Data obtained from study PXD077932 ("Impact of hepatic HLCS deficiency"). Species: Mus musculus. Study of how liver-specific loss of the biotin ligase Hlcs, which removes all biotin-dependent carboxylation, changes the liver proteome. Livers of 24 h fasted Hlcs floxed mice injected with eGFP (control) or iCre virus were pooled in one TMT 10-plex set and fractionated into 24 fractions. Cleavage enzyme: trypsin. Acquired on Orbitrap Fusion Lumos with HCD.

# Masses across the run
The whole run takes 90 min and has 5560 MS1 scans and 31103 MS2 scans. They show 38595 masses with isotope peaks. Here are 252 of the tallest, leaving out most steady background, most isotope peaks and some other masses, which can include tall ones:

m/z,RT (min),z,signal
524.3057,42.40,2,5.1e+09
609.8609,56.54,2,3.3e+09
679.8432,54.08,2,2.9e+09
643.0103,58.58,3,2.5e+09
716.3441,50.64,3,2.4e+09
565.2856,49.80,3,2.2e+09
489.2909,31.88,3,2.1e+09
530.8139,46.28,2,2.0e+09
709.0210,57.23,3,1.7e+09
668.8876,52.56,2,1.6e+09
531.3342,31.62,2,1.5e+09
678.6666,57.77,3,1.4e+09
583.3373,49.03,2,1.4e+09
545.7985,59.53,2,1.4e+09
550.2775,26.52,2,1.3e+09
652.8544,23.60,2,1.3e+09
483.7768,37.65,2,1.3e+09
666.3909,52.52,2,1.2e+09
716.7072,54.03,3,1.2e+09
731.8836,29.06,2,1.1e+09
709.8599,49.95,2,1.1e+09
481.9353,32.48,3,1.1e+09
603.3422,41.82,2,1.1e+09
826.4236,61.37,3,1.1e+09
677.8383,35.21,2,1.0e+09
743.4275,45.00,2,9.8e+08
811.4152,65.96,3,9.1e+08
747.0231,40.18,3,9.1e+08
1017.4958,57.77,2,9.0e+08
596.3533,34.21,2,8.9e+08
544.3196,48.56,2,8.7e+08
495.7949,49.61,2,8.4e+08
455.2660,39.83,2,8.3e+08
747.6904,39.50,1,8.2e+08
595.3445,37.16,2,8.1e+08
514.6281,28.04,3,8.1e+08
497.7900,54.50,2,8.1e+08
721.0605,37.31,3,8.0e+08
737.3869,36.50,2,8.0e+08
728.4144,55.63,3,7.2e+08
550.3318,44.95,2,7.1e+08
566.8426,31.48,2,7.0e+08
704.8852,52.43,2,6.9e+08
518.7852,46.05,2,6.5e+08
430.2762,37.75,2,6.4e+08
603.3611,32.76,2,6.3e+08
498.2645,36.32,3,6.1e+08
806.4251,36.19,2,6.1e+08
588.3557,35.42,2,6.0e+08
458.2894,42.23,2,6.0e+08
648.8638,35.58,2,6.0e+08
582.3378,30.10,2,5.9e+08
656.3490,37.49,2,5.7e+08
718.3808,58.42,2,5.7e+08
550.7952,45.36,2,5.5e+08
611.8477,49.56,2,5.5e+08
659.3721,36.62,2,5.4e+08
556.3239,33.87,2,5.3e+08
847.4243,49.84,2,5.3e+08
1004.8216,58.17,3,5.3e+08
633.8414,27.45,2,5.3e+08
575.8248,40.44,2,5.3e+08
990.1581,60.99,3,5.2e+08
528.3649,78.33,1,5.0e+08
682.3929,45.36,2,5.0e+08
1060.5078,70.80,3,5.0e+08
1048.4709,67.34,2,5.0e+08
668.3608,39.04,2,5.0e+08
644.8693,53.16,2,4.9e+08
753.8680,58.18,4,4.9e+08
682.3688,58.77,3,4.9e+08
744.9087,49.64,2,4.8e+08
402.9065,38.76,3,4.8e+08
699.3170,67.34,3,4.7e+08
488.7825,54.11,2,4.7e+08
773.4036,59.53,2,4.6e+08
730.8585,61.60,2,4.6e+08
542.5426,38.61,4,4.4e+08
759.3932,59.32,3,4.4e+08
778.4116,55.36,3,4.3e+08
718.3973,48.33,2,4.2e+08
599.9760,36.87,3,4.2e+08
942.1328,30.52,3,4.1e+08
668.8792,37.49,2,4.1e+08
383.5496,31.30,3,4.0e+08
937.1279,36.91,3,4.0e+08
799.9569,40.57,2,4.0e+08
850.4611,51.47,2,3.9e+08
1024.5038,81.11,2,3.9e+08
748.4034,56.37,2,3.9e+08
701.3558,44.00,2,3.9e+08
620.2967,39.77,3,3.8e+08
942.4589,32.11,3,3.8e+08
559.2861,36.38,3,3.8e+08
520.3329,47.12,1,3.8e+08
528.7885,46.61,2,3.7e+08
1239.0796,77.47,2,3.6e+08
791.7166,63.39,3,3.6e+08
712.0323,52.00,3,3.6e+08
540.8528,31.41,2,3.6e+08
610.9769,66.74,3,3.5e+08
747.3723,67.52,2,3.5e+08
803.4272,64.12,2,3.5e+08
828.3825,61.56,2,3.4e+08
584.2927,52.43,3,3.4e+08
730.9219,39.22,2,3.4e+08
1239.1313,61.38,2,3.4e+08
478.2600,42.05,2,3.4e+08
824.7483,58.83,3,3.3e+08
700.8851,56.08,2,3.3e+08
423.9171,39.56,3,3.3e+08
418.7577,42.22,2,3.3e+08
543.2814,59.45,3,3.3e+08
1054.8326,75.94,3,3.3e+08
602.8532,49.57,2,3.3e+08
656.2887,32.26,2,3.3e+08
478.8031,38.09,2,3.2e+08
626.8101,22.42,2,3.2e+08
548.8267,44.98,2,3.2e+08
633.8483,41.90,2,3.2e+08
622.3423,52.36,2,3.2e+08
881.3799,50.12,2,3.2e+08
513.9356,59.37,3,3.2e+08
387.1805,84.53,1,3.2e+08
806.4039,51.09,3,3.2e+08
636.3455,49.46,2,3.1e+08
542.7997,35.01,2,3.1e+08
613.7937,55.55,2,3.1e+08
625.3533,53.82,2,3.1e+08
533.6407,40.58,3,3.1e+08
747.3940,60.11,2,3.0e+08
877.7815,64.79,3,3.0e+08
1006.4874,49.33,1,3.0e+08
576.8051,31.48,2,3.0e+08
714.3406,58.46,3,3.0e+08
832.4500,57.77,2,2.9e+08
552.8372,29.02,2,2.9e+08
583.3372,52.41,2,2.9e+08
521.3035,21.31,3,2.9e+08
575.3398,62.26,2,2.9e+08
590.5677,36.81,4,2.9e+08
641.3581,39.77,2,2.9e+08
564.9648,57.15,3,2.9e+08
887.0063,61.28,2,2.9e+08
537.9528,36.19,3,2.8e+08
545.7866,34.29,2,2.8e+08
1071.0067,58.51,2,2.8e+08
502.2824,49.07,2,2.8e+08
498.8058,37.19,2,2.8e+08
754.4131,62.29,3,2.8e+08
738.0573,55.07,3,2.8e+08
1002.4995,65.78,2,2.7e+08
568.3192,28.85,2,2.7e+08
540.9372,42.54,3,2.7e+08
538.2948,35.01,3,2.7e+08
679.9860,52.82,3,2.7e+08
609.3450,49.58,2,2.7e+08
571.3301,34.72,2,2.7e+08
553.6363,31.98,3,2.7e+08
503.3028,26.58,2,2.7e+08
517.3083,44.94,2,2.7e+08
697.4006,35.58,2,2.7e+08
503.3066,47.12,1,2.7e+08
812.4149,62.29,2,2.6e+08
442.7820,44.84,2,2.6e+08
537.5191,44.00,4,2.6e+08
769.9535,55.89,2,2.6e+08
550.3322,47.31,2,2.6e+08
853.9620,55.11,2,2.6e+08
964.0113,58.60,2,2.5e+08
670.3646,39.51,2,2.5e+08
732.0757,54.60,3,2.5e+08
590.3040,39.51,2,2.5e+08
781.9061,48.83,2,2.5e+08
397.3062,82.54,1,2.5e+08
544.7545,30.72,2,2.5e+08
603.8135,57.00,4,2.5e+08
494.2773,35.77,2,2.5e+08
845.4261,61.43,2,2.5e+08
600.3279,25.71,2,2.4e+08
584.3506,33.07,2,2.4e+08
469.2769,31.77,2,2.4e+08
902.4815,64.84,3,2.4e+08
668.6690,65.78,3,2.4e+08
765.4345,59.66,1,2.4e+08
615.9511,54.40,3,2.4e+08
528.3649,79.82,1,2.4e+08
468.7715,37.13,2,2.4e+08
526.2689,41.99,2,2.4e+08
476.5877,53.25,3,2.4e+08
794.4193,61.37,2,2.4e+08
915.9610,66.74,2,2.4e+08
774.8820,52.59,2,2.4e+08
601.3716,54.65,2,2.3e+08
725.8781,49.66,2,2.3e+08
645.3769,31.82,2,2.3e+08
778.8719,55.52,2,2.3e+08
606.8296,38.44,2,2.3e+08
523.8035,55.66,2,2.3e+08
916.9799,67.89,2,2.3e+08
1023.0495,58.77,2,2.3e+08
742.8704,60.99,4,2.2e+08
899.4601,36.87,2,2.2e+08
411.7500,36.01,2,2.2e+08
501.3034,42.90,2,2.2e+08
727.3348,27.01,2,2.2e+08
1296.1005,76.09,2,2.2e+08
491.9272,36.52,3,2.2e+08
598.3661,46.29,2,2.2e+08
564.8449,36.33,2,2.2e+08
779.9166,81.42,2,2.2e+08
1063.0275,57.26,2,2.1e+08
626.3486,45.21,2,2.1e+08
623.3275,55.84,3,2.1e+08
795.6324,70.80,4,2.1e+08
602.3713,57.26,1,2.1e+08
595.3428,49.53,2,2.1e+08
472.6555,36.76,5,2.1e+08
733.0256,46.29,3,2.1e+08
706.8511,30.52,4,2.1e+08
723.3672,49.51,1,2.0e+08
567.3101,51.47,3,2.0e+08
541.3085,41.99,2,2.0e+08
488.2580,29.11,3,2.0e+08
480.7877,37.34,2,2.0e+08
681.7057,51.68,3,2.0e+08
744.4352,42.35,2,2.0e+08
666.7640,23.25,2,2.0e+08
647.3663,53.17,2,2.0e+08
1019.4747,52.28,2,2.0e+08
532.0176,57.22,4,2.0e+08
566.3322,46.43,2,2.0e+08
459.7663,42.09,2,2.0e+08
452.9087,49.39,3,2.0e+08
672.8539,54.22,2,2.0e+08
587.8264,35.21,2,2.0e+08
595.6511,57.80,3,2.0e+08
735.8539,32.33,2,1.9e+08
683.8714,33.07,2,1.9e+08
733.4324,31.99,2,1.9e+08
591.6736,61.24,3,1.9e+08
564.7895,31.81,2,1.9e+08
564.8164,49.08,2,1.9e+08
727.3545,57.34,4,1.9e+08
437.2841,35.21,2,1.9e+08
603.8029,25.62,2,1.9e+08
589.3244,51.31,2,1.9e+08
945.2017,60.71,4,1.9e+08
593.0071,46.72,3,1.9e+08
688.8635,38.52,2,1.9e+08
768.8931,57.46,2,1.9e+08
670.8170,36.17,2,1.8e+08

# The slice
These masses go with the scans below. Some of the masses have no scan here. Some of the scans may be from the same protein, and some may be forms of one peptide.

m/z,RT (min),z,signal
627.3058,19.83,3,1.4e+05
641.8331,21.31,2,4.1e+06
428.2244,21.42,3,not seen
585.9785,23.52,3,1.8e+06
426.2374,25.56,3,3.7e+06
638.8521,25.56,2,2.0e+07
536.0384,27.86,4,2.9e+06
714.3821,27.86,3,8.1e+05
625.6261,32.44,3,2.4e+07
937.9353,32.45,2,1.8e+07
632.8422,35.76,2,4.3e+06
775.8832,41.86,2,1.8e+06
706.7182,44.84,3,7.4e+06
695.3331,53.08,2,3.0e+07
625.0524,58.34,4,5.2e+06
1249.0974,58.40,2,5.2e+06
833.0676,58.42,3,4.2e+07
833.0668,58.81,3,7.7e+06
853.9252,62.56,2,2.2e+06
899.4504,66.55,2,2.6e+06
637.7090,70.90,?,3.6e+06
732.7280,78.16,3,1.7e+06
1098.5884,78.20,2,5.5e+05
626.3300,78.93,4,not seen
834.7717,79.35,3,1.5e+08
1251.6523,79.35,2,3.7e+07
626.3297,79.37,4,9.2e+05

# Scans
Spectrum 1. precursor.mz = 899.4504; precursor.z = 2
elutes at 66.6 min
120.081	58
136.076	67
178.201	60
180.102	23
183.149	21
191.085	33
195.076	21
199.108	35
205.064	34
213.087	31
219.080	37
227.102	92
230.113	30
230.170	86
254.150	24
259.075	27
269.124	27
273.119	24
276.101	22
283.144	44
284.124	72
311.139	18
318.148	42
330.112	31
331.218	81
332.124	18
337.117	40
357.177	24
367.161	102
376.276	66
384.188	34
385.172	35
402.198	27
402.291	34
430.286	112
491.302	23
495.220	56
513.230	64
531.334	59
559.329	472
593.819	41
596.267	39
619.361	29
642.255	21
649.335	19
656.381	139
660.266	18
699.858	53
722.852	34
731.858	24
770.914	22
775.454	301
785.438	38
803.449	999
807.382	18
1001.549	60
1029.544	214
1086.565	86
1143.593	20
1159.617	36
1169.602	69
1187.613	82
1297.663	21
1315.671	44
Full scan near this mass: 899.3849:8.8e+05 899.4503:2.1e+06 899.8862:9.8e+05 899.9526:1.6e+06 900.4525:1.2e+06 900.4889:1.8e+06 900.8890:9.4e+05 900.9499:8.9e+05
Marked peaks:
b1 +(tmt)-T 331.218
b2 +V 430.286
b3 +E 559.329
b4 +P 656.381
b5 +F 803.449
b7 +PE 1029.544
b8 +G 1086.565
b9 +T 1187.613
b10 +Q 1315.671
b5-H2O 785.438
b9-H2O 1169.602
b10-H2O 1297.663
a2 402.291
a3 531.334
a5 775.454
a7 1001.549
a9 1159.617
internal M(ox)A-CO 191.085
internal EP-CO 199.108
internal M(ox)A 219.080
internal EP 227.102
internal TQ 230.113
internal QM(ox) 276.101
internal PEG 284.124
internal M(ox)AV 318.148
internal PEGT 385.172
internal PEGTQ 513.230
internal PEGTQM(ox) 660.266
imm F 120.081
cleaved tag 230.170
Sequences that fit:
1. (tmt)-TVEPFPEGTQM(ox)AVF - 99%
From: Mitochondrial peptide methionine sulfoxide reductase (Msra, Q9D6Y7)

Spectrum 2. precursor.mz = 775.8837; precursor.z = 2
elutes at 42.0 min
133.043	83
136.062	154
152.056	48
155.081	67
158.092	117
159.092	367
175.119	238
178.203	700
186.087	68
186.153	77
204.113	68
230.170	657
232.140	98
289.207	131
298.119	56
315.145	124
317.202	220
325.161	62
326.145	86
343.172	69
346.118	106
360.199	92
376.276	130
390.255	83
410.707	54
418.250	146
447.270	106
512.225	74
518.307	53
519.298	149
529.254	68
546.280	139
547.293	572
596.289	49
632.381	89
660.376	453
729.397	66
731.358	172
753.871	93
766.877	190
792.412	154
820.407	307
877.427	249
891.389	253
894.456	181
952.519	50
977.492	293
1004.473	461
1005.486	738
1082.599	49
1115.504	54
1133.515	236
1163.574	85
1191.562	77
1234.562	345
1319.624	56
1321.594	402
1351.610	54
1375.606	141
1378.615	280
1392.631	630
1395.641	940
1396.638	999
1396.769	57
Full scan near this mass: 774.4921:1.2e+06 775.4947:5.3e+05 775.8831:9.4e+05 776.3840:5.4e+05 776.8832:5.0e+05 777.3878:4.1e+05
Marked peaks:
y1 +R 175.119
y2 +G 232.140
y3 +Q 360.199
y4 +W 546.280
y6 +GQ 731.358
y7 +C(cam) 891.389
y8 +L 1004.473
y9 +E 1133.515
y10 +T 1234.562
b1 +(tmt)-S 317.202
b2 +T 418.250
b3 +E 547.293
b4 +L 660.376
b5 +C(cam) 820.407
b6 +G 877.427
b7 +Q 1005.486
b8 +W 1191.562
b9 +Q 1319.624
y1-NH3 158.092
y3-NH3 343.172
y4-NH3 529.254
y9-H2O 1115.504
a1 289.207
a2 390.255
a3 519.298
a4 632.381
a5 792.412
a7 977.492
a8 1163.574
precursor-H2O(2+) 766.877
internal GQ 186.087
internal QW 315.145
internal C(cam)GQ 346.118
imm C(cam) 133.043
imm W 159.092
cleaved tag 230.170
Sequences that fit:
1. (tmt)-STELC(cam)GQWQGR - 99%
From: Phosphatidylcholine-sterol acyltransferase (Lcat, P16301)

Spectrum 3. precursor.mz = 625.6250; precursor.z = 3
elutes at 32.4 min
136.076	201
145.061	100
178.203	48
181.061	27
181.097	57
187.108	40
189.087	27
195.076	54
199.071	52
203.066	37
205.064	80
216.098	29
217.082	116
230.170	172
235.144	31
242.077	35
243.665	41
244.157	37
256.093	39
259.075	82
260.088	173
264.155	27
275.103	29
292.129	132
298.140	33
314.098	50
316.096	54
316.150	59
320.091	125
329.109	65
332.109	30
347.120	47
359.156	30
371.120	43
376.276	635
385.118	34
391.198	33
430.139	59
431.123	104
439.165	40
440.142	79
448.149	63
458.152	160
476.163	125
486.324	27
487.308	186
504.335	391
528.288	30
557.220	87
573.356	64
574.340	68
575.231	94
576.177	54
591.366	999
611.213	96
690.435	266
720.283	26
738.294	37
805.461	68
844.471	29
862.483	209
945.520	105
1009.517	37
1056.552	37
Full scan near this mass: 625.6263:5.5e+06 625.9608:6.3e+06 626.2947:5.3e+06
Marked peaks:
y1 +K(tmt) 376.276
y2 +Q 504.335
y3 +S 591.366
y4 +V 690.435
y5 +D 805.461
y6 +G 862.483
y7 +M(ox) 1009.517
b2 +SG 145.061
b3 +D 260.088
b4 +S 347.120
b5 +E 476.163
b6 +V 575.231
b7 +Y 738.294
y2-H2O 486.324
y2-NH3 487.308
y2-NH3(2+) 244.157
y3-H2O 573.356
y3-NH3 574.340
y6-H2O 844.471
y7-CH4SO 945.520
b3-H2O 242.077
b4-H2O 329.109
b5-H2O 458.152
b6-H2O 557.220
b7-H2O 720.283
internal VS 187.108
internal SE-CO 189.087
internal SE-H2O 199.071
internal DS 203.066
internal M(ox)G 205.064
internal SQ 216.098
internal SE 217.082
internal YQ 292.129
internal SEV-H2O 298.140
internal DSE-H2O 314.098
internal SEV 316.150
internal M(ox)GD 320.091
internal DSE 332.109
internal GDVS 359.156
internal VYQ 391.198
internal YQM(ox) 439.165
internal QM(ox)GD 448.149
imm Y 136.076
cleaved tag 230.170
Sequences that fit:
1. SGDSEVYQM(ox)GDVSQK(tmt) - 99%
From: Single-stranded DNA-binding protein, mitochondrial (Ssbp1, Q9CYR0)

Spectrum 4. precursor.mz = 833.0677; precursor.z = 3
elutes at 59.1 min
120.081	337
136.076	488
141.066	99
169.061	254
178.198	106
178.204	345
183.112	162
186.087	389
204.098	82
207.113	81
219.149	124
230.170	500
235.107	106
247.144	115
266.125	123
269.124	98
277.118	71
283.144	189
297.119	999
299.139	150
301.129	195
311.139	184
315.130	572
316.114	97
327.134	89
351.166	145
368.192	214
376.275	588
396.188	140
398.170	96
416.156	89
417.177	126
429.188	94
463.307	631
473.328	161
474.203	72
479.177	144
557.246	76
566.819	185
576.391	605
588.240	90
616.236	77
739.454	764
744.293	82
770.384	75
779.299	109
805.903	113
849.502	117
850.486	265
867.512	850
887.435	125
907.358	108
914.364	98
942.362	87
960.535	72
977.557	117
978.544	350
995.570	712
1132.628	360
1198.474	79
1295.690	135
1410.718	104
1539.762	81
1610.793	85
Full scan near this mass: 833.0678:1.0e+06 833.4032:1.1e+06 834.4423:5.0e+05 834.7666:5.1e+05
Marked peaks:
y1 +K(tmt) 376.275
y2 +S 463.307
y3 +L 576.391
y4 +Y 739.454
y5 +Q 867.512
y6 +Q 995.570
y7 +H 1132.628
y7(2+) 566.819
y8 +Y 1295.690
y9 +D 1410.718
y10 +E 1539.762
y10(2+) 770.384
y11 +A 1610.793
y11(2+) 805.903
y12(2+) +Y 887.435
b3 +EGQ 315.130
y5-H2O 849.502
y5-NH3 850.486
y6-H2O 977.557
y6-NH3 978.544
b2-H2O 169.061
b3-H2O 297.119
b4-H2O 396.188
internal GQ 186.087
internal YA-CO 207.113
internal VF-CO 219.149
internal YA 235.107
internal VF 247.144
internal HQ 266.125
internal FY-CO 283.144
internal YY-CO 299.139
internal YH 301.129
internal FY 311.139
internal AED 316.114
internal YY 327.134
internal YYA 398.170
internal DYH 416.156
internal YHQ 429.188
internal FYY 474.203
internal YAED 479.177
internal YHQQ 557.246
imm F 120.081
imm Y 136.076
cleaved tag 230.170
Sequences that fit:
1. EGQVFYYAEDYHQQYLSK(tmt) - 99%
From: Mitochondrial peptide methionine sulfoxide reductase (Msra, Q9D6Y7)

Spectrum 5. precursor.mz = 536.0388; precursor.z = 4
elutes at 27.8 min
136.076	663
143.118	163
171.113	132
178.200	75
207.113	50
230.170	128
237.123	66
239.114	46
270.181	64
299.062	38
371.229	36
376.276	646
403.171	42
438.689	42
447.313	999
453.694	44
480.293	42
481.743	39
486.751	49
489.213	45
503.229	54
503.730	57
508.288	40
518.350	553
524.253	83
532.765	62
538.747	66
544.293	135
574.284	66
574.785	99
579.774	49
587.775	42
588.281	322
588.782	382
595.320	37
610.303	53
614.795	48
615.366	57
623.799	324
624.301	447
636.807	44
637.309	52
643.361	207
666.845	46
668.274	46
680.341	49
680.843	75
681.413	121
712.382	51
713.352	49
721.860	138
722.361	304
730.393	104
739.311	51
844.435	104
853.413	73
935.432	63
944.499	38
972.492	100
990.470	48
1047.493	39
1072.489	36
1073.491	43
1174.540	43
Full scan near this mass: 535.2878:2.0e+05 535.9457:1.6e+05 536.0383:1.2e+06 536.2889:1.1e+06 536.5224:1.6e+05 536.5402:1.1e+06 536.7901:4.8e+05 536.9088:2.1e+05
Marked peaks:
y1 +K(tmt) 376.276
y2 +A 447.313
y3 +A 518.350
y4 +Y 681.413
y12(2+) 730.393
b2 +AV 171.113
b3 +V 270.181
b4 +T 371.229
b5 +H 508.288
b6 +S 595.320
b9 +SGN 853.413
b10 +H 990.470
b11 +G 1047.493
b11(2+) 524.253
b12(2+) +Q 588.281
b13(2+) +A 623.799
b14(2+) +L 680.341
b13-H2O(2+) 614.795
b15-H2O(2+) 721.860
a2 143.118
a5 480.293
internal TH 239.114
imm Y 136.076
cleaved tag 230.170
b12(2+) 13C 588.782
b13(2+) 13C 624.301
b14(2+) 13C 680.843
Sequences that fit:
1. AVVTHSSGNHGQALTYAAK(tmt) - 99%
From: Serine racemase (Srr, Q9QZX7)

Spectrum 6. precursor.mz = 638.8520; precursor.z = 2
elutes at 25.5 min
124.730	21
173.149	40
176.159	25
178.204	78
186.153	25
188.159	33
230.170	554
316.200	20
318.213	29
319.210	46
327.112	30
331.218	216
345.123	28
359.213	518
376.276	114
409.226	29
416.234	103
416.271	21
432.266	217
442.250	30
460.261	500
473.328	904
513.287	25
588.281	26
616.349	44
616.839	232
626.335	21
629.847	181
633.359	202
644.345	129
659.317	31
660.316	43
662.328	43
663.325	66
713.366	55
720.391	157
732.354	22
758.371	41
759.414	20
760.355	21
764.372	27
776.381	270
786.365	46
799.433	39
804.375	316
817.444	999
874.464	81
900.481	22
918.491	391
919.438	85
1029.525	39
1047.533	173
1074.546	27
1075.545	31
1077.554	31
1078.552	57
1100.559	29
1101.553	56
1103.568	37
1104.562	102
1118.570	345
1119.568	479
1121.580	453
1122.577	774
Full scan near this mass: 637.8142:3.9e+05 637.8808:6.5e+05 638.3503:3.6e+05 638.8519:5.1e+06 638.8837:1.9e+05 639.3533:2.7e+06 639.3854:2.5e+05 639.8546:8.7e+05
Marked peaks:
y1 +K(tmt) 376.276
y2 +P 473.328
y3 +C(cam) 633.359
y4 +S 720.391
y5 +P 817.444
y5(2+) 409.226
y6 +T 918.491
b1 +(tmt)-E 359.213
b2 +T 460.261
b4 +PS 644.345
b5 +C(cam) 804.375
y5-H2O 799.433
y6-H2O 900.481
b2-H2O 442.250
b4-H2O 626.335
b5-H2O 786.365
a1 331.218
a2 432.266
a4 616.349
a5 776.381
precursor-H2O(2+) 629.847
internal PSC(cam)-H2O 327.112
internal PSC(cam) 345.123
cleaved tag 230.170
Sequences that fit:
1. (tmt)-ETPSC(cam)PK(tmt) - 90%

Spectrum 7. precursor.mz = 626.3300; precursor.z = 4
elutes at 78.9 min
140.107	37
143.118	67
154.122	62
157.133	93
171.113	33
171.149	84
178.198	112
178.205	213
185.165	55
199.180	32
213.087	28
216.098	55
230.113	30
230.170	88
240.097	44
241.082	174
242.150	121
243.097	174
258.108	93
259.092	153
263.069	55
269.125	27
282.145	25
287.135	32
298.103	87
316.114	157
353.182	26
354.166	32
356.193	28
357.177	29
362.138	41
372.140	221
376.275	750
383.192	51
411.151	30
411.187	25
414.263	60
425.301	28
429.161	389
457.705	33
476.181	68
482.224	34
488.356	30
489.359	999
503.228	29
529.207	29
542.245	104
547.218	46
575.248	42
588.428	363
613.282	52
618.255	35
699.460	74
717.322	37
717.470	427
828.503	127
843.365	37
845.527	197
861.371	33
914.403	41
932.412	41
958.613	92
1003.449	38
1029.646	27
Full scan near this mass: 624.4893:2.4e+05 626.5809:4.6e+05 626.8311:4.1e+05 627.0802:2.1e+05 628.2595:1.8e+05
Marked peaks:
y1 +K(tmt) 376.275
y2 +L 489.359
y3 +V 588.428
y4 +E 717.470
y5 +Q 845.527
y6 +L 958.613
y7 +A 1029.646
b2 +(ac)-AE 243.097
b3 +E 372.140
b4 +G 429.161
b5 +I 542.245
b6 +A 613.282
y4-H2O 699.460
y5-NH3 828.503
y5-H2O(2+) 414.263
b4-H2O 411.151
internal GI-CO 143.118
internal GI 171.113
internal NT 216.098
internal QE-CO 230.113
internal QE-H2O 240.097
internal EE-H2O 241.082
internal LQ 242.150
internal QE 258.108
internal EE 259.092
internal M(ox)D 263.069
internal NTA-H2O 269.125
internal NTA 287.135
internal EEG-H2O 298.103
internal EEG 316.114
internal QEV 357.177
internal VM(ox)D 362.138
internal M(ox)DVN 476.181
cleaved tag 230.170
Sequences that fit:
1. (ac)-AEEGIAAGGVM(ox)DVNTALQEVLK(tmt) - 99%
From: Small ribosomal subunit protein eS12 (Rps12, P63323)

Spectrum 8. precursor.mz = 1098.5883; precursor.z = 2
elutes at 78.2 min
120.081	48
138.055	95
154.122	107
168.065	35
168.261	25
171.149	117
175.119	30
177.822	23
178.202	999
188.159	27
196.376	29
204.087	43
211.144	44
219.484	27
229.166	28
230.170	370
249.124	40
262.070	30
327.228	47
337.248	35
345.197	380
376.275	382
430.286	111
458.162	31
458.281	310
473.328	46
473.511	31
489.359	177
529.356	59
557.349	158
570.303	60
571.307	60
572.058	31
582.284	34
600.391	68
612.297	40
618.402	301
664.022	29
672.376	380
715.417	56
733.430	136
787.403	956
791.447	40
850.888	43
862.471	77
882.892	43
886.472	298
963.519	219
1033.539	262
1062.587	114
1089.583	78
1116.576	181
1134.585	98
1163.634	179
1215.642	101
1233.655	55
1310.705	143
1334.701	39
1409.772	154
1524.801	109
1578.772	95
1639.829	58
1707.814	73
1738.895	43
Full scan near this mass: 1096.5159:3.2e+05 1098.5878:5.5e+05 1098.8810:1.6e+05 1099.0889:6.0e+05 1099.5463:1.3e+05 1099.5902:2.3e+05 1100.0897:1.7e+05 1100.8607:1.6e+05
Marked peaks:
y1 +K(tmt) 376.275
y2 +I 489.359
y3 +E 618.402
y4 +D 733.430
y5 +E 862.471
y6 +T 963.519
y7 +V 1062.587
y8 +T 1163.634
y9 +F 1310.705
y10 +V 1409.772
y11 +D 1524.801
y12 +D 1639.829
y13 +V 1738.895
b1 +(tmt)-D 345.197
b2 +L 458.281
b3 +V 557.349
b4 +D 672.376
b5 +D 787.403
b6 +V 886.472
b7 +F 1033.539
b8 +T 1134.585
b9 +V 1233.655
b10 +T 1334.701
b12 +ED 1578.772
b13 +E 1707.814
y3-H2O 600.391
y4-H2O 715.417
b8-H2O 1116.576
b9-H2O 1215.642
a2 430.286
a3 529.356
precursor-H2O(2+) 1089.583
internal FT 249.124
imm F 120.081
cleaved tag 230.170
Sequences that fit:
1. (tmt)-DLVDDVFTVTEDEIK(tmt) - 99%
From: Serine racemase (Srr, Q9QZX7)

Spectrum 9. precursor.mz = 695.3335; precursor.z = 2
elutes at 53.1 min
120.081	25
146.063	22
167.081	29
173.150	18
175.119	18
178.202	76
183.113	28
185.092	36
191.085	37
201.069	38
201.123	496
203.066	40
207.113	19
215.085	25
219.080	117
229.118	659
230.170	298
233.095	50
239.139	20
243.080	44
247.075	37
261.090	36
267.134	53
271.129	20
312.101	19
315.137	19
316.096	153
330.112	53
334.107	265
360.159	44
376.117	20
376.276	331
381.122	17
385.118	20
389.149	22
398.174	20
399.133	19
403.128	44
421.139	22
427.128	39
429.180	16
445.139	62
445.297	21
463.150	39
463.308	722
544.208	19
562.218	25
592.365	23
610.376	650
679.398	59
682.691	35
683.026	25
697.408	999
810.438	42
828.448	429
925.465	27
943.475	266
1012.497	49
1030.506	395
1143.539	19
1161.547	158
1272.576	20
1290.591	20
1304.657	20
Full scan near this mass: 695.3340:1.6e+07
Marked peaks:
y1 +K(tmt) 376.276
y2 +S 463.308
y3 +F 610.376
y4 +S 697.408
y5 +M 828.448
y6 +D 943.475
y7 +S 1030.506
y8 +M 1161.547
y9 +E 1290.591
b2 +VE 229.118
b3 +M 360.159
b5 +SD 562.218
y2-H2O 445.297
y3-H2O 592.365
y4-H2O 679.398
y5-H2O 810.438
y6-H2O 925.465
y7-H2O 1012.497
y8-H2O 1143.539
y9-H2O 1272.576
b4-H2O 429.180
b5-H2O 544.208
a2 201.123
internal MS-CO 191.085
internal MS-H2O 201.069
internal SD 203.066
internal MS 219.080
internal EM-CO 233.095
internal EM-H2O 243.080
internal DM 247.075
internal EM 261.090
internal MSD-H2O 316.096
internal MSD 334.107
internal SDMS 421.139
internal EMSD 463.150
imm F 120.081
cleaved tag 230.170
Sequences that fit:
1. VEMSDMSFSK(tmt) - 99%
From: Beta-2-microglobulin (B2m, P01887)

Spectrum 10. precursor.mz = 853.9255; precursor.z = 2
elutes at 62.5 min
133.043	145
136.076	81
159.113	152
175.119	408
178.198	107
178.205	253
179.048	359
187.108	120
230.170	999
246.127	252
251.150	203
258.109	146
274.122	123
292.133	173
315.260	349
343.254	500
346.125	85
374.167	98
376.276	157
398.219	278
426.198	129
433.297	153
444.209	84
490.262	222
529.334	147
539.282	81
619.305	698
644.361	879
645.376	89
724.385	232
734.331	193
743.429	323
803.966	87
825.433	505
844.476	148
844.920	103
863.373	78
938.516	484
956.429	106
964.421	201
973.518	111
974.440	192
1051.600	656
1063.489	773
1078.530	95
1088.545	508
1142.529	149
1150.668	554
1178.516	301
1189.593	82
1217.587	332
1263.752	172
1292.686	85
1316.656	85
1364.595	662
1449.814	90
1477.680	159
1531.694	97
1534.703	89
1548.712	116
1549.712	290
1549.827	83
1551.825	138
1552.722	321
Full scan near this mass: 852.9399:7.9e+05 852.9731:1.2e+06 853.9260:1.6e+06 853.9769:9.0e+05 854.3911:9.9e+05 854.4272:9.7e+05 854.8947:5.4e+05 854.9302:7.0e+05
Marked peaks:
y1 +R 175.119
y4 +VSE 490.262
y5 +E 619.305
y6 +D 734.331
y7 +E 863.373
y8 +T 964.421
y9 +V 1063.489
y10 +D 1178.516
y11 +W 1364.595
b1 +(tmt)-L 343.254
b2 +W 529.334
b3 +D 644.361
b4 +V 743.429
b5 +T 844.476
b6 +E 973.518
b7 +D 1088.545
b8 +E 1217.587
b9 +V 1316.656
y3-NH3 374.167
a1 315.260
a8 1189.593
precursor-H2O(2+) 844.920
internal VS-CO 159.113
internal VS 187.108
internal TED 346.125
cleaved tag 230.170
Sequences that fit:
1. (tmt)-LWDVTEDEVSER - 99%
From: Protein odr-4 homolog (Odr4, Q4PJX1)

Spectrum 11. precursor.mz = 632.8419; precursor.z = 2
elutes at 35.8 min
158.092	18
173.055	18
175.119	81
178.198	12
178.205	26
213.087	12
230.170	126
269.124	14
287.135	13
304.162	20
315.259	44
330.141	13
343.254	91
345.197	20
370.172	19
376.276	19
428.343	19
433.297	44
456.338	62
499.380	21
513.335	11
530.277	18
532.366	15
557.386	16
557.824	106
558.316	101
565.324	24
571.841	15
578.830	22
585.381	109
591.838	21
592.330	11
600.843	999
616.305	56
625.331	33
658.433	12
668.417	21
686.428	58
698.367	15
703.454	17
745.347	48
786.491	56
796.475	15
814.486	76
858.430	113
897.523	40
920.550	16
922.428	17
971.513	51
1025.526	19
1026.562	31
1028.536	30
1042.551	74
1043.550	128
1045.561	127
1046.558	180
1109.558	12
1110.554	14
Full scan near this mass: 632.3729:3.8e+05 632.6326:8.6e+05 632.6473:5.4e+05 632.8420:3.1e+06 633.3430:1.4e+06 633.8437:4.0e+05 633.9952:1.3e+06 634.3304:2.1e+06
Marked peaks:
y1 +R 175.119
y2 +E 304.162
y7 922.428
b1 +(tmt)-L 343.254
b2 +I 456.338
b3 +E 585.381
b4 +T 686.428
b5 +Q 814.486
y1-NH3 158.092
y2-NH3 287.135
y5-CH4SO 616.305
y6-CH4SO 745.347
y7-CH4SO 858.430
b4-H2O 668.417
b5-H2O 796.475
b6-CH4SO 897.523
b7-CH4SO 1026.562
a1 315.259
a2 428.343
a3 557.386
a4 658.433
a5 786.491
precursor-CH4SO(2+) 600.843
cleaved tag 230.170
Sequences that fit:
1. (tmt)-LIETQM(ox)ER - 99%
From: CCR4-NOT transcription complex subunit 3 (Cnot3, Q8K0V4)

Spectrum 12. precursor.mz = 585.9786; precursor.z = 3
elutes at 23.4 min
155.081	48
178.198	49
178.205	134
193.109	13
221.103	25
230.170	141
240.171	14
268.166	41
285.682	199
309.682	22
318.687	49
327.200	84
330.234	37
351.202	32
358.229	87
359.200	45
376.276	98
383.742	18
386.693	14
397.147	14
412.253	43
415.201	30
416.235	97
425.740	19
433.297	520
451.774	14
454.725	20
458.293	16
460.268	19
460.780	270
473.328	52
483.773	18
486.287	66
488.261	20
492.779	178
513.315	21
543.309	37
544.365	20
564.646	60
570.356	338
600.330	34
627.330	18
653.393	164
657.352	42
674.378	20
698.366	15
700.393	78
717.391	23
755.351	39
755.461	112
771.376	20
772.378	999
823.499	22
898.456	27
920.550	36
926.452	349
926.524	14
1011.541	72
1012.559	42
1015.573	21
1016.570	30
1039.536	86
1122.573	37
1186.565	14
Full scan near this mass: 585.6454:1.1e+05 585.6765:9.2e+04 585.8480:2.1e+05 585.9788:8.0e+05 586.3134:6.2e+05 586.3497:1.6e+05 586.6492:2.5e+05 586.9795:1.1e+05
Marked peaks:
y1 +K(tmt) 376.276
y2 +G 433.297
y3 +H 570.356
y3(2+) 285.682
y4 +M(ox) 717.391
y4(2+) 359.200
y7(2+) +PGL 492.779
b1 +(tmt)-Q 358.229
b2 +Q 486.287
b3 +G 543.309
b4 +G 600.330
b5 +G 657.352
b6 +D 772.378
b8 +PG 926.452
b9 +L 1039.536
b10 +M(ox) 1186.565
y4-CH4SO 653.393
y4-CH4SO(2+) 327.200
y6-CH4SO 823.499
y7-CH4SO 920.550
y7-CH4SO(2+) 460.780
b6-NH3 755.351
b10-CH4SO 1122.573
a1 330.234
a2 458.293
a8 898.456
a9 1011.541
precursor-CH4SO(3+) 564.646
internal PG 155.081
internal PGL 268.166
internal PGLM(ox) 415.201
cleaved tag 230.170
Sequences that fit:
1. (tmt)-QQGGGDPGLM(ox)HGK(tmt) - 99%
From: Retinol dehydrogenase 14 (Rdh14, Q9ERI6)

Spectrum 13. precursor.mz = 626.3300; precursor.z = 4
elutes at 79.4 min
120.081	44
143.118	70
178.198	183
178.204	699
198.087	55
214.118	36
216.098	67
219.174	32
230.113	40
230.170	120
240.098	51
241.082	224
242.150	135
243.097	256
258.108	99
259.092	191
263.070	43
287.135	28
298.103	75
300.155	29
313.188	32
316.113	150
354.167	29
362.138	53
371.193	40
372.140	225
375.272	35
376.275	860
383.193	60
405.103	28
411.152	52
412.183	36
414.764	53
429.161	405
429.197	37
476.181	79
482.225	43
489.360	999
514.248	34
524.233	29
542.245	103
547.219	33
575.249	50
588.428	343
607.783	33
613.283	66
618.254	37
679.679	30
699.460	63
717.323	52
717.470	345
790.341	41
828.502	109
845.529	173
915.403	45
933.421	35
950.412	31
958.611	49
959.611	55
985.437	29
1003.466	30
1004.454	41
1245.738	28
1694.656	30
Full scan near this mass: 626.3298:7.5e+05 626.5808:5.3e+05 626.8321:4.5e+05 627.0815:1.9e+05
Same precursor as scan 7 and at about the same time. The peaks in common include scan 7's b5, b6, y1, y2, y3, y4, y5 and y6.
Marked peaks:
y1 +K(tmt) 376.275
y2 +L 489.360
y3 +V 588.428
y4 +E 717.470
y5 +Q 845.529
y6 +L 958.611
b2 +(ac)-AE 243.097
b3 +E 372.140
b4 +G 429.161
b5 +I 542.245
b6 +A 613.283
y4-H2O 699.460
y5-NH3 828.502
b4-H2O 411.152
b5-H2O 524.233
a5 514.248
internal NT-H2O 198.087
internal VN 214.118
internal NT 216.098
internal QE-CO 230.113
internal QE-H2O 240.098
internal EE-H2O 241.082
internal LQ 242.150
internal QE 258.108
internal EE 259.092
internal M(ox)D 263.070
internal NTA 287.135
internal EEG-H2O 298.103
internal EGI 300.155
internal ALQ 313.188
internal EEG 316.113
internal VM(ox)D 362.138
internal LQE 371.193
internal EEGI 429.197
internal M(ox)DVN 476.181
cleaved tag 230.170
y6 13C 959.611
Sequences that fit:
1. (ac)-AEEGIAAGGVM(ox)DVNTALQEVLK(tmt) - 99%
From: Small ribosomal subunit protein eS12 (Rps12, P63323)

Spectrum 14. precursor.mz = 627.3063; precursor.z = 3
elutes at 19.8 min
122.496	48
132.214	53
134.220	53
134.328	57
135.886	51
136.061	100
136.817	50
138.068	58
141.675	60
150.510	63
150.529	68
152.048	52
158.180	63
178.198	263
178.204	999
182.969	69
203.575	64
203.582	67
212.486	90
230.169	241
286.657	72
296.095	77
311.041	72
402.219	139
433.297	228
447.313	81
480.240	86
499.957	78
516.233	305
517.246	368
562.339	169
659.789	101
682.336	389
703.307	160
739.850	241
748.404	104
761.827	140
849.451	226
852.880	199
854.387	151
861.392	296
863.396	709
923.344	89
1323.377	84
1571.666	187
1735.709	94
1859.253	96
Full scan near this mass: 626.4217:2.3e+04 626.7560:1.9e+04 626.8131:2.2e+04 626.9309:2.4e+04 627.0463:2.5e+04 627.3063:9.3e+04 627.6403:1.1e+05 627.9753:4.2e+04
Marked peaks:
y2 +GK(tmt) 433.297
y3 +E 562.339
y5 +GE 748.404
y6 +T 849.451
y11(2+) 682.336
y12(2+) +D 739.850
b2 +(tmt)-GD 402.219
b3 +D 517.246
b5 +GE 703.307
b8(2+) +RGD 516.233
b11(2+) +TGE 659.789
cleaved tag 230.169
Sequences that fit:
1. (tmt)-GDDGERGDTGEEGK(tmt) - 99%
From: Collectin-10 (Colec10, Q8CF98)

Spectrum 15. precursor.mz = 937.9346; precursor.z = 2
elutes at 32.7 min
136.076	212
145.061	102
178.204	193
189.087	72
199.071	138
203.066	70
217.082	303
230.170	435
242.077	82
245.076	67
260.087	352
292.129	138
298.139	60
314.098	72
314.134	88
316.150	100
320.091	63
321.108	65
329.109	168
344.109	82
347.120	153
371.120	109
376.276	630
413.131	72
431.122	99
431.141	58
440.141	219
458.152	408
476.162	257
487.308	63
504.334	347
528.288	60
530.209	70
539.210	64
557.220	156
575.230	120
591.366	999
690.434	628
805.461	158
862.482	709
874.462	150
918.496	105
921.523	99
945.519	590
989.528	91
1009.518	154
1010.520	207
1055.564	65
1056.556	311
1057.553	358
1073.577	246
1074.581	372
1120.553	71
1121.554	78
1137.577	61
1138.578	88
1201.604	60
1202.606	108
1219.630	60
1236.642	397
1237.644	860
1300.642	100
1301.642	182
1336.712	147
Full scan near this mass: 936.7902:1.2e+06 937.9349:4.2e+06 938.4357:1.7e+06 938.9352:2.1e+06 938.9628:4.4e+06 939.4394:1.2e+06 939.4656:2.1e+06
Same neutral mass as scan 3, in a different charge state and at about the same time. The peaks in common include scan 3's b6, y1, y2, y3, y4, y5, y6 and y7.
Marked peaks:
y1 +K(tmt) 376.276
y2 +Q 504.334
y3 +S 591.366
y4 +V 690.434
y5 +D 805.461
y6 +G 862.482
y7 +M(ox) 1009.518
y8 +Q 1137.577
y9 +Y 1300.642
b2 +SG 145.061
b3 +D 260.087
b4 +S 347.120
b5 +E 476.162
b6 +V 575.230
y2-NH3 487.308
y7-CH4SO 945.519
y8-CH4SO 1073.577
y8-NH3 1120.553
y9-CH4SO 1236.642
b3-H2O 242.077
b4-H2O 329.109
b5-H2O 458.152
b6-H2O 557.220
internal SE-CO 189.087
internal SE-H2O 199.071
internal DS 203.066
internal SE 217.082
internal YQ 292.129
internal SEV-H2O 298.139
internal SEV 316.150
internal M(ox)GD 320.091
imm Y 136.076
cleaved tag 230.170
y8-NH3 13C 1121.554
Sequences that fit:
1. SGDSEVYQM(ox)GDVSQK(tmt) - 99%
From: Single-stranded DNA-binding protein, mitochondrial (Ssbp1, Q9CYR0)

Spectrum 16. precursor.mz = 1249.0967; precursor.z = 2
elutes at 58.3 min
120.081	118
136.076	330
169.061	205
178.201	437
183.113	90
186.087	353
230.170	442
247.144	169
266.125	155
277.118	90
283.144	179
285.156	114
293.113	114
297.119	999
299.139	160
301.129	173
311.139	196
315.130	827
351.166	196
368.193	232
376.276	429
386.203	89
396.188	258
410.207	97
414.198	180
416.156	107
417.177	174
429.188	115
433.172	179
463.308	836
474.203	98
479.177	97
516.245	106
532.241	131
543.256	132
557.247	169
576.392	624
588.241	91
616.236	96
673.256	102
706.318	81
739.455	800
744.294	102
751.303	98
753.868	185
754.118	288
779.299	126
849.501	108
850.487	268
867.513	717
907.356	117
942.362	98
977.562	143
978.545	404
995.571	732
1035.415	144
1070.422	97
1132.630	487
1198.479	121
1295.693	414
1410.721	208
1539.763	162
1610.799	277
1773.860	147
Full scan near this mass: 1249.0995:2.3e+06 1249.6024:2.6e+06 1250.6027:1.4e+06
The same neutral mass as scan 4, at another charge. The peaks in common include that scan's y4, y5, y6, y7, y8, y9, y10 and y11.
Marked peaks:
y1 +K(tmt) 376.276
y2 +S 463.308
y3 +L 576.392
y4 +Y 739.455
y5 +Q 867.513
y6 +Q 995.571
y7 +H 1132.630
y8 +Y 1295.693
y9 +D 1410.721
y10 +E 1539.763
y11 +A 1610.799
y12 +Y 1773.860
b3 +EGQ 315.130
b4 +V 414.198
y5-H2O 849.501
y5-NH3 850.487
y6-H2O 977.562
y6-NH3 978.545
b2-H2O 169.061
b3-H2O 297.119
b4-H2O 396.188
b5-H2O 543.256
b6-H2O 706.318
a4 386.203
internal GQ 186.087
internal VF 247.144
internal HQ 266.125
internal FY-CO 283.144
internal GQV 285.156
internal YH 301.129
internal FY 311.139
internal VFY 410.207
internal DYH 416.156
internal YHQ 429.188
internal FYY 474.203
internal YAED 479.177
internal YHQQ 557.247
imm F 120.081
imm Y 136.076
cleaved tag 230.170
Sequences that fit:
1. EGQVFYYAEDYHQQYLSK(tmt) - 99%
From: Mitochondrial peptide methionine sulfoxide reductase (Msra, Q9D6Y7)

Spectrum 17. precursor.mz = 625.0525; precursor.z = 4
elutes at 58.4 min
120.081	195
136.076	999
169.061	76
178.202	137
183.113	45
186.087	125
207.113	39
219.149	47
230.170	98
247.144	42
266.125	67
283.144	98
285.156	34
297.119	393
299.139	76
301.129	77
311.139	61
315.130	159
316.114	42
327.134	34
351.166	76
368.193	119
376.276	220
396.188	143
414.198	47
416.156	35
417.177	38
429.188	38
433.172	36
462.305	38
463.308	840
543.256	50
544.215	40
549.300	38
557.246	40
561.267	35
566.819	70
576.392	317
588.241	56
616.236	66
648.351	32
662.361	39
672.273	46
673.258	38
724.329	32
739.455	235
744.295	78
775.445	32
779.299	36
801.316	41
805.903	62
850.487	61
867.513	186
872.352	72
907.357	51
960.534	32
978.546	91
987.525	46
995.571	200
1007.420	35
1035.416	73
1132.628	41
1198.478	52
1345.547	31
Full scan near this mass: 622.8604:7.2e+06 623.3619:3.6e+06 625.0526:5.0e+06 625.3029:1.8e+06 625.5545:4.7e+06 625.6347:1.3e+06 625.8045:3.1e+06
The same neutral mass as scan 4, in a different charge state. Recurring here: that scan's y2, y3, y4, y5, y6, y7, y7(2+) and y11(2+).
Marked peaks:
y1 +K(tmt) 376.276
y2 +S 463.308
y3 +L 576.392
y4 +Y 739.455
y5 +Q 867.513
y6 +Q 995.571
y7 +H 1132.628
y7(2+) 566.819
y8(2+) +Y 648.351
y11(2+) +AED 805.903
b3 +EGQ 315.130
b4 +V 414.198
b5 +F 561.267
b6 +Y 724.329
y5-NH3 850.487
y6-NH3 978.546
b2-H2O 169.061
b3-H2O 297.119
b4-H2O 396.188
b5-H2O 543.256
internal GQ 186.087
internal VF-CO 219.149
internal VF 247.144
internal HQ 266.125
internal FY-CO 283.144
internal GQV 285.156
internal YY-CO 299.139
internal YH 301.129
internal FY 311.139
internal AED 316.114
internal YY 327.134
internal DYH 416.156
internal YHQ 429.188
internal DYHQ 544.215
internal YHQQ 557.246
imm F 120.081
imm Y 136.076
cleaved tag 230.170
Sequences that fit:
1. EGQVFYYAEDYHQQYLSK(tmt) - 99%
From: Mitochondrial peptide methionine sulfoxide reductase (Msra, Q9D6Y7)

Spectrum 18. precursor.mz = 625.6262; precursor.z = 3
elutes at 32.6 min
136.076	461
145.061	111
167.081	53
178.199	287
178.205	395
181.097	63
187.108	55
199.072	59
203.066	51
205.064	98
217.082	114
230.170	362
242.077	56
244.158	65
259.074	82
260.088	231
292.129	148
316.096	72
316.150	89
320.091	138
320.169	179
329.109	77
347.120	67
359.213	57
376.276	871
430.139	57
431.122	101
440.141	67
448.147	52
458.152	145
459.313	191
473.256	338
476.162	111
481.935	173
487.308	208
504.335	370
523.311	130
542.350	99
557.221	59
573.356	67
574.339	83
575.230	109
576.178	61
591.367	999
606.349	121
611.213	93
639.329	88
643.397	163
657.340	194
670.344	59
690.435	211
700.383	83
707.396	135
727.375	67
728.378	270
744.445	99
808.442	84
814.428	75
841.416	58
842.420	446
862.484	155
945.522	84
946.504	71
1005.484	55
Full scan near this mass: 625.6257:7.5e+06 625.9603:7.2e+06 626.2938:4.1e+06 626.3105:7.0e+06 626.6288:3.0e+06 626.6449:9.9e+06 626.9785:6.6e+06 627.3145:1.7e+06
Same neutral mass as scan 15, at another charge and at about the same time. Shared peaks include that scan's b4, b5, b6, y1, y2, y3, y4 and y6.
Marked peaks:
y1 +K(tmt) 376.276
y2 +Q 504.335
y3 +S 591.367
y4 +V 690.435
y6 +GD 862.484
b2 +SG 145.061
b3 +D 260.088
b4 +S 347.120
b5 +E 476.162
b6 +V 575.230
y2-NH3 487.308
y2-NH3(2+) 244.158
y3-H2O 573.356
y3-NH3 574.339
y7-CH4SO 945.522
b3-H2O 242.077
b4-H2O 329.109
b5-H2O 458.152
b6-H2O 557.221
internal VS 187.108
internal SE-H2O 199.072
internal DS 203.066
internal M(ox)G 205.064
internal SE 217.082
internal YQ 292.129
internal SEV 316.150
internal M(ox)GD 320.091
internal QM(ox)GD 448.147
imm Y 136.076
cleaved tag 230.170
Sequences that fit:
1. SGDSEVYQM(ox)GDVSQK(tmt) - 99%
From: Single-stranded DNA-binding protein, mitochondrial (Ssbp1, Q9CYR0)

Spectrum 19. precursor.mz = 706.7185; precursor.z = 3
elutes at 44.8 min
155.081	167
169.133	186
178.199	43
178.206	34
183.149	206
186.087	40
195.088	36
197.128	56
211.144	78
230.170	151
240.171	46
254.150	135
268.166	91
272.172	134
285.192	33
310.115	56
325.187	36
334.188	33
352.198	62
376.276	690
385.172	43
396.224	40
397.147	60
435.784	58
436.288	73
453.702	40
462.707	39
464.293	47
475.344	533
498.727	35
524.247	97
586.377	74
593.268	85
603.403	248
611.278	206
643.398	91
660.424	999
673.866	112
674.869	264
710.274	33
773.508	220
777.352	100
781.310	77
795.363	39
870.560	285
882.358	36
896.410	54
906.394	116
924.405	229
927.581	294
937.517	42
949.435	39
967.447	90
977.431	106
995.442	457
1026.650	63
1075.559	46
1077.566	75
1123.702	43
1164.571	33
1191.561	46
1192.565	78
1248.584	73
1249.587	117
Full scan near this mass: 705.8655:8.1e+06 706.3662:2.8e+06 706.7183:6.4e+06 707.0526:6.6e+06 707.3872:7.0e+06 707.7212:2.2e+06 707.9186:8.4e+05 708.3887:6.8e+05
Marked peaks:
y1 +K(tmt) 376.276
y2 +V 475.344
y3 +Q 603.403
y4 +G 660.424
y5 +L 773.508
y6 +P 870.560
y6(2+) 435.784
y7 +G 927.581
y7(2+) 464.293
y8 +V 1026.650
y9 +P 1123.702
b3 +LTH 352.198
b5 +GD 524.247
b6 +S 611.278
b8 +PS 795.363
b9 +E 924.405
b9(2+) 462.707
b10 +A 995.442
b12 +PV 1191.561
b13 +G 1248.584
y3-NH3 586.377
y4-NH3 643.398
b2-H2O 197.128
b3-H2O 334.188
b6-H2O 593.268
b8-H2O 777.352
b9-H2O 906.394
b9-H2O(2+) 453.702
b10-H2O 977.431
a9 896.410
a10 967.447
internal GP 155.081
internal PL-CO 183.149
internal GQ 186.087
internal HG 195.088
internal PL 211.144
internal PVG 254.150
internal APV 268.166
internal HGD 310.115
internal APVG 325.187
internal PSEA 385.172
internal PLGQ 396.224
internal HGDS 397.147
cleaved tag 230.170
Sequences that fit:
1. LTHGDSPSEAPVGPLGQVK(tmt) - 99%
From: Extended synaptotagmin-1 (Esyt1, Q3U7R1)

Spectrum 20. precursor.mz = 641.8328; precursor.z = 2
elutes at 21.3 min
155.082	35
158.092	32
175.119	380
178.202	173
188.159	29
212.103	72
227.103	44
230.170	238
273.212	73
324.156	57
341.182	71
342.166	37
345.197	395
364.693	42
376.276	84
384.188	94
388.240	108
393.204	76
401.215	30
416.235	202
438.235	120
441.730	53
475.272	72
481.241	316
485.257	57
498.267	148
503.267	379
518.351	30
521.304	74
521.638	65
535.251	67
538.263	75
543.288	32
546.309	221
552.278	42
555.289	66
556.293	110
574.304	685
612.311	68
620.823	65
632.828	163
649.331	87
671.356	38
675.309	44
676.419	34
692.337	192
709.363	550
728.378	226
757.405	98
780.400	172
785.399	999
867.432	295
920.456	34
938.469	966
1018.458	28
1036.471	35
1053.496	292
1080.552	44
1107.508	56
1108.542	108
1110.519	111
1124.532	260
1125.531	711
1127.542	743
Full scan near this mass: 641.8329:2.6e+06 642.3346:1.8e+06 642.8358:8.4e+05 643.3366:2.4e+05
Marked peaks:
y1 +R 175.119
y3 +PE 401.215
y4 +P 498.267
y5 +G 555.289
y6 +G 612.311
y7 +P 709.363
y8 +A 780.400
y9 +S 867.432
y10 +A 938.469
b1 +(tmt)-D 345.197
b2 +A 416.235
b3 +S 503.267
b4 +A 574.304
b5 +P 671.356
b6 +G 728.378
b7 +G 785.399
b10 +PPE 1108.542
y1-NH3 158.092
y3-NH3 384.188
y4-NH3 481.241
y5-NH3 538.263
y7-NH3 692.337
y10-H2O 920.456
b3-H2O 485.257
b4-H2O 556.293
a2 388.240
a3 475.272
a4 546.309
a7 757.405
a10 1080.552
precursor-H2O(2+) 632.828
internal PG 155.082
internal PGG 212.103
internal PE 227.103
internal PPE 324.156
internal PGGPPE 535.251
cleaved tag 230.170
Sequences that fit:
1. (tmt)-DASAPGGPPER - 99%
From: Endoplasmic reticulum junction formation protein lunapark (Lnpk, Q7TQ95)

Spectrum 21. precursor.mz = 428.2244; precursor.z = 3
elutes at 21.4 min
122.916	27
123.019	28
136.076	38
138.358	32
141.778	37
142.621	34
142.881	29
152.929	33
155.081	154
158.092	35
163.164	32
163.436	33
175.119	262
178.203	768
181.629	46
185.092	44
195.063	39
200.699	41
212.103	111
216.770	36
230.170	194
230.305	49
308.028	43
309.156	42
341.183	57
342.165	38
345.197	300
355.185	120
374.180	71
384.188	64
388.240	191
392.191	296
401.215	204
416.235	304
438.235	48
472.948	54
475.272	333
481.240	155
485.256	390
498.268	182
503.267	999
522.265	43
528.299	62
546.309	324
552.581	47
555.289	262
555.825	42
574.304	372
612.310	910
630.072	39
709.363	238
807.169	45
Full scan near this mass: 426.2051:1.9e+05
The same neutral mass as scan 20, in a different charge state and at about the same time. The peaks in common include that scan's b3, b4, y1, y3, y4, y5, y6 and y7.
Marked peaks:
y1 +R 175.119
y3 +PE 401.215
y4 +P 498.268
y5 +G 555.289
y6 +G 612.310
y7 +P 709.363
y7(2+) 355.185
b1 +(tmt)-D 345.197
b2 +A 416.235
b3 +S 503.267
b4 +A 574.304
y1-NH3 158.092
y3-NH3 384.188
y4-NH3 481.240
b3-H2O 485.256
a2 388.240
a3 475.272
a4 546.309
internal PG 155.081
internal PGG 212.103
internal PGGP 309.156
cleaved tag 230.170
Sequences that fit:
1. (tmt)-DASAPGGPPER - 99%
From: Endoplasmic reticulum junction formation protein lunapark (Lnpk, Q7TQ95)

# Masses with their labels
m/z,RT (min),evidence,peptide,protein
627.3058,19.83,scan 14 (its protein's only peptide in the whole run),(tmt)-GDDGERGDTGEEGK(tmt),Colec10 (rests on one peptide)
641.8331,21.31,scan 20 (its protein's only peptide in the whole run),(tmt)-DASAPGGPPER,Lnpk (rests on one peptide)
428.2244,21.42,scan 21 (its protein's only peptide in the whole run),(tmt)-DASAPGGPPER,Lnpk (rests on one peptide)
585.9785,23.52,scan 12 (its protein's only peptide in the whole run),(tmt)-QQGGGDPGLM(ox)HGK(tmt),Rdh14 (rests on one peptide)
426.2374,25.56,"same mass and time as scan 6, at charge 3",(tmt)-ETPSC(cam)PK(tmt),-
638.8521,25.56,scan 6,(tmt)-ETPSC(cam)PK(tmt),-
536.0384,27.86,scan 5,AVVTHSSGNHGQALTYAAK(tmt),Srr
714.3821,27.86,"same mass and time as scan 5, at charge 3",AVVTHSSGNHGQALTYAAK(tmt),Srr
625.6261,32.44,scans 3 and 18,SGDSEVYQM(ox)GDVSQK(tmt),Ssbp1
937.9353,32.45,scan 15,SGDSEVYQM(ox)GDVSQK(tmt),Ssbp1
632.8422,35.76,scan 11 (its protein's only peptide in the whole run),(tmt)-LIETQM(ox)ER,Cnot3 (rests on one peptide)
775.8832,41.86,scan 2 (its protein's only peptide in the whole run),(tmt)-STELC(cam)GQWQGR,Lcat (rests on one peptide)
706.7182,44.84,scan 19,LTHGDSPSEAPVGPLGQVK(tmt),Esyt1
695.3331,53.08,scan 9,VEMSDMSFSK(tmt),B2m
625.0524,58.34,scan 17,EGQVFYYAEDYHQQYLSK(tmt),Msra
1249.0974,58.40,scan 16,EGQVFYYAEDYHQQYLSK(tmt),Msra
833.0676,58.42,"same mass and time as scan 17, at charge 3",EGQVFYYAEDYHQQYLSK(tmt),Msra
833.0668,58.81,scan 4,EGQVFYYAEDYHQQYLSK(tmt),Msra
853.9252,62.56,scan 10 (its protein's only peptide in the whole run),(tmt)-LWDVTEDEVSER,Odr4 (rests on one peptide)
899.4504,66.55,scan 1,(tmt)-TVEPFPEGTQM(ox)AVF,Msra
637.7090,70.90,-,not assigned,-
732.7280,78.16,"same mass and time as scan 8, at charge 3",(tmt)-DLVDDVFTVTEDEIK(tmt),Srr
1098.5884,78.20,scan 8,(tmt)-DLVDDVFTVTEDEIK(tmt),Srr
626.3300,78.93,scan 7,(ac)-AEEGIAAGGVM(ox)DVNTALQEVLK(tmt),Rps12
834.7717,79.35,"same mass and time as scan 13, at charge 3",(ac)-AEEGIAAGGVM(ox)DVNTALQEVLK(tmt),Rps12
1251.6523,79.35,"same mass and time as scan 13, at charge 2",(ac)-AEEGIAAGGVM(ox)DVNTALQEVLK(tmt),Rps12
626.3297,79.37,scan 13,(ac)-AEEGIAAGGVM(ox)DVNTALQEVLK(tmt),Rps12

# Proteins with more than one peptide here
- Scans 1, 4, 16 and 17: 2 peptides of Mitochondrial peptide methionine sulfoxide reductase (Msra, Q9D6Y7). These scans cover residues 55-68 and 195-212 of its 233 residues.
- Scans 5 and 8: 2 peptides of Serine racemase (Srr, Q9QZX7). These scans cover residues 78-96 and 254-268 of its 339 residues.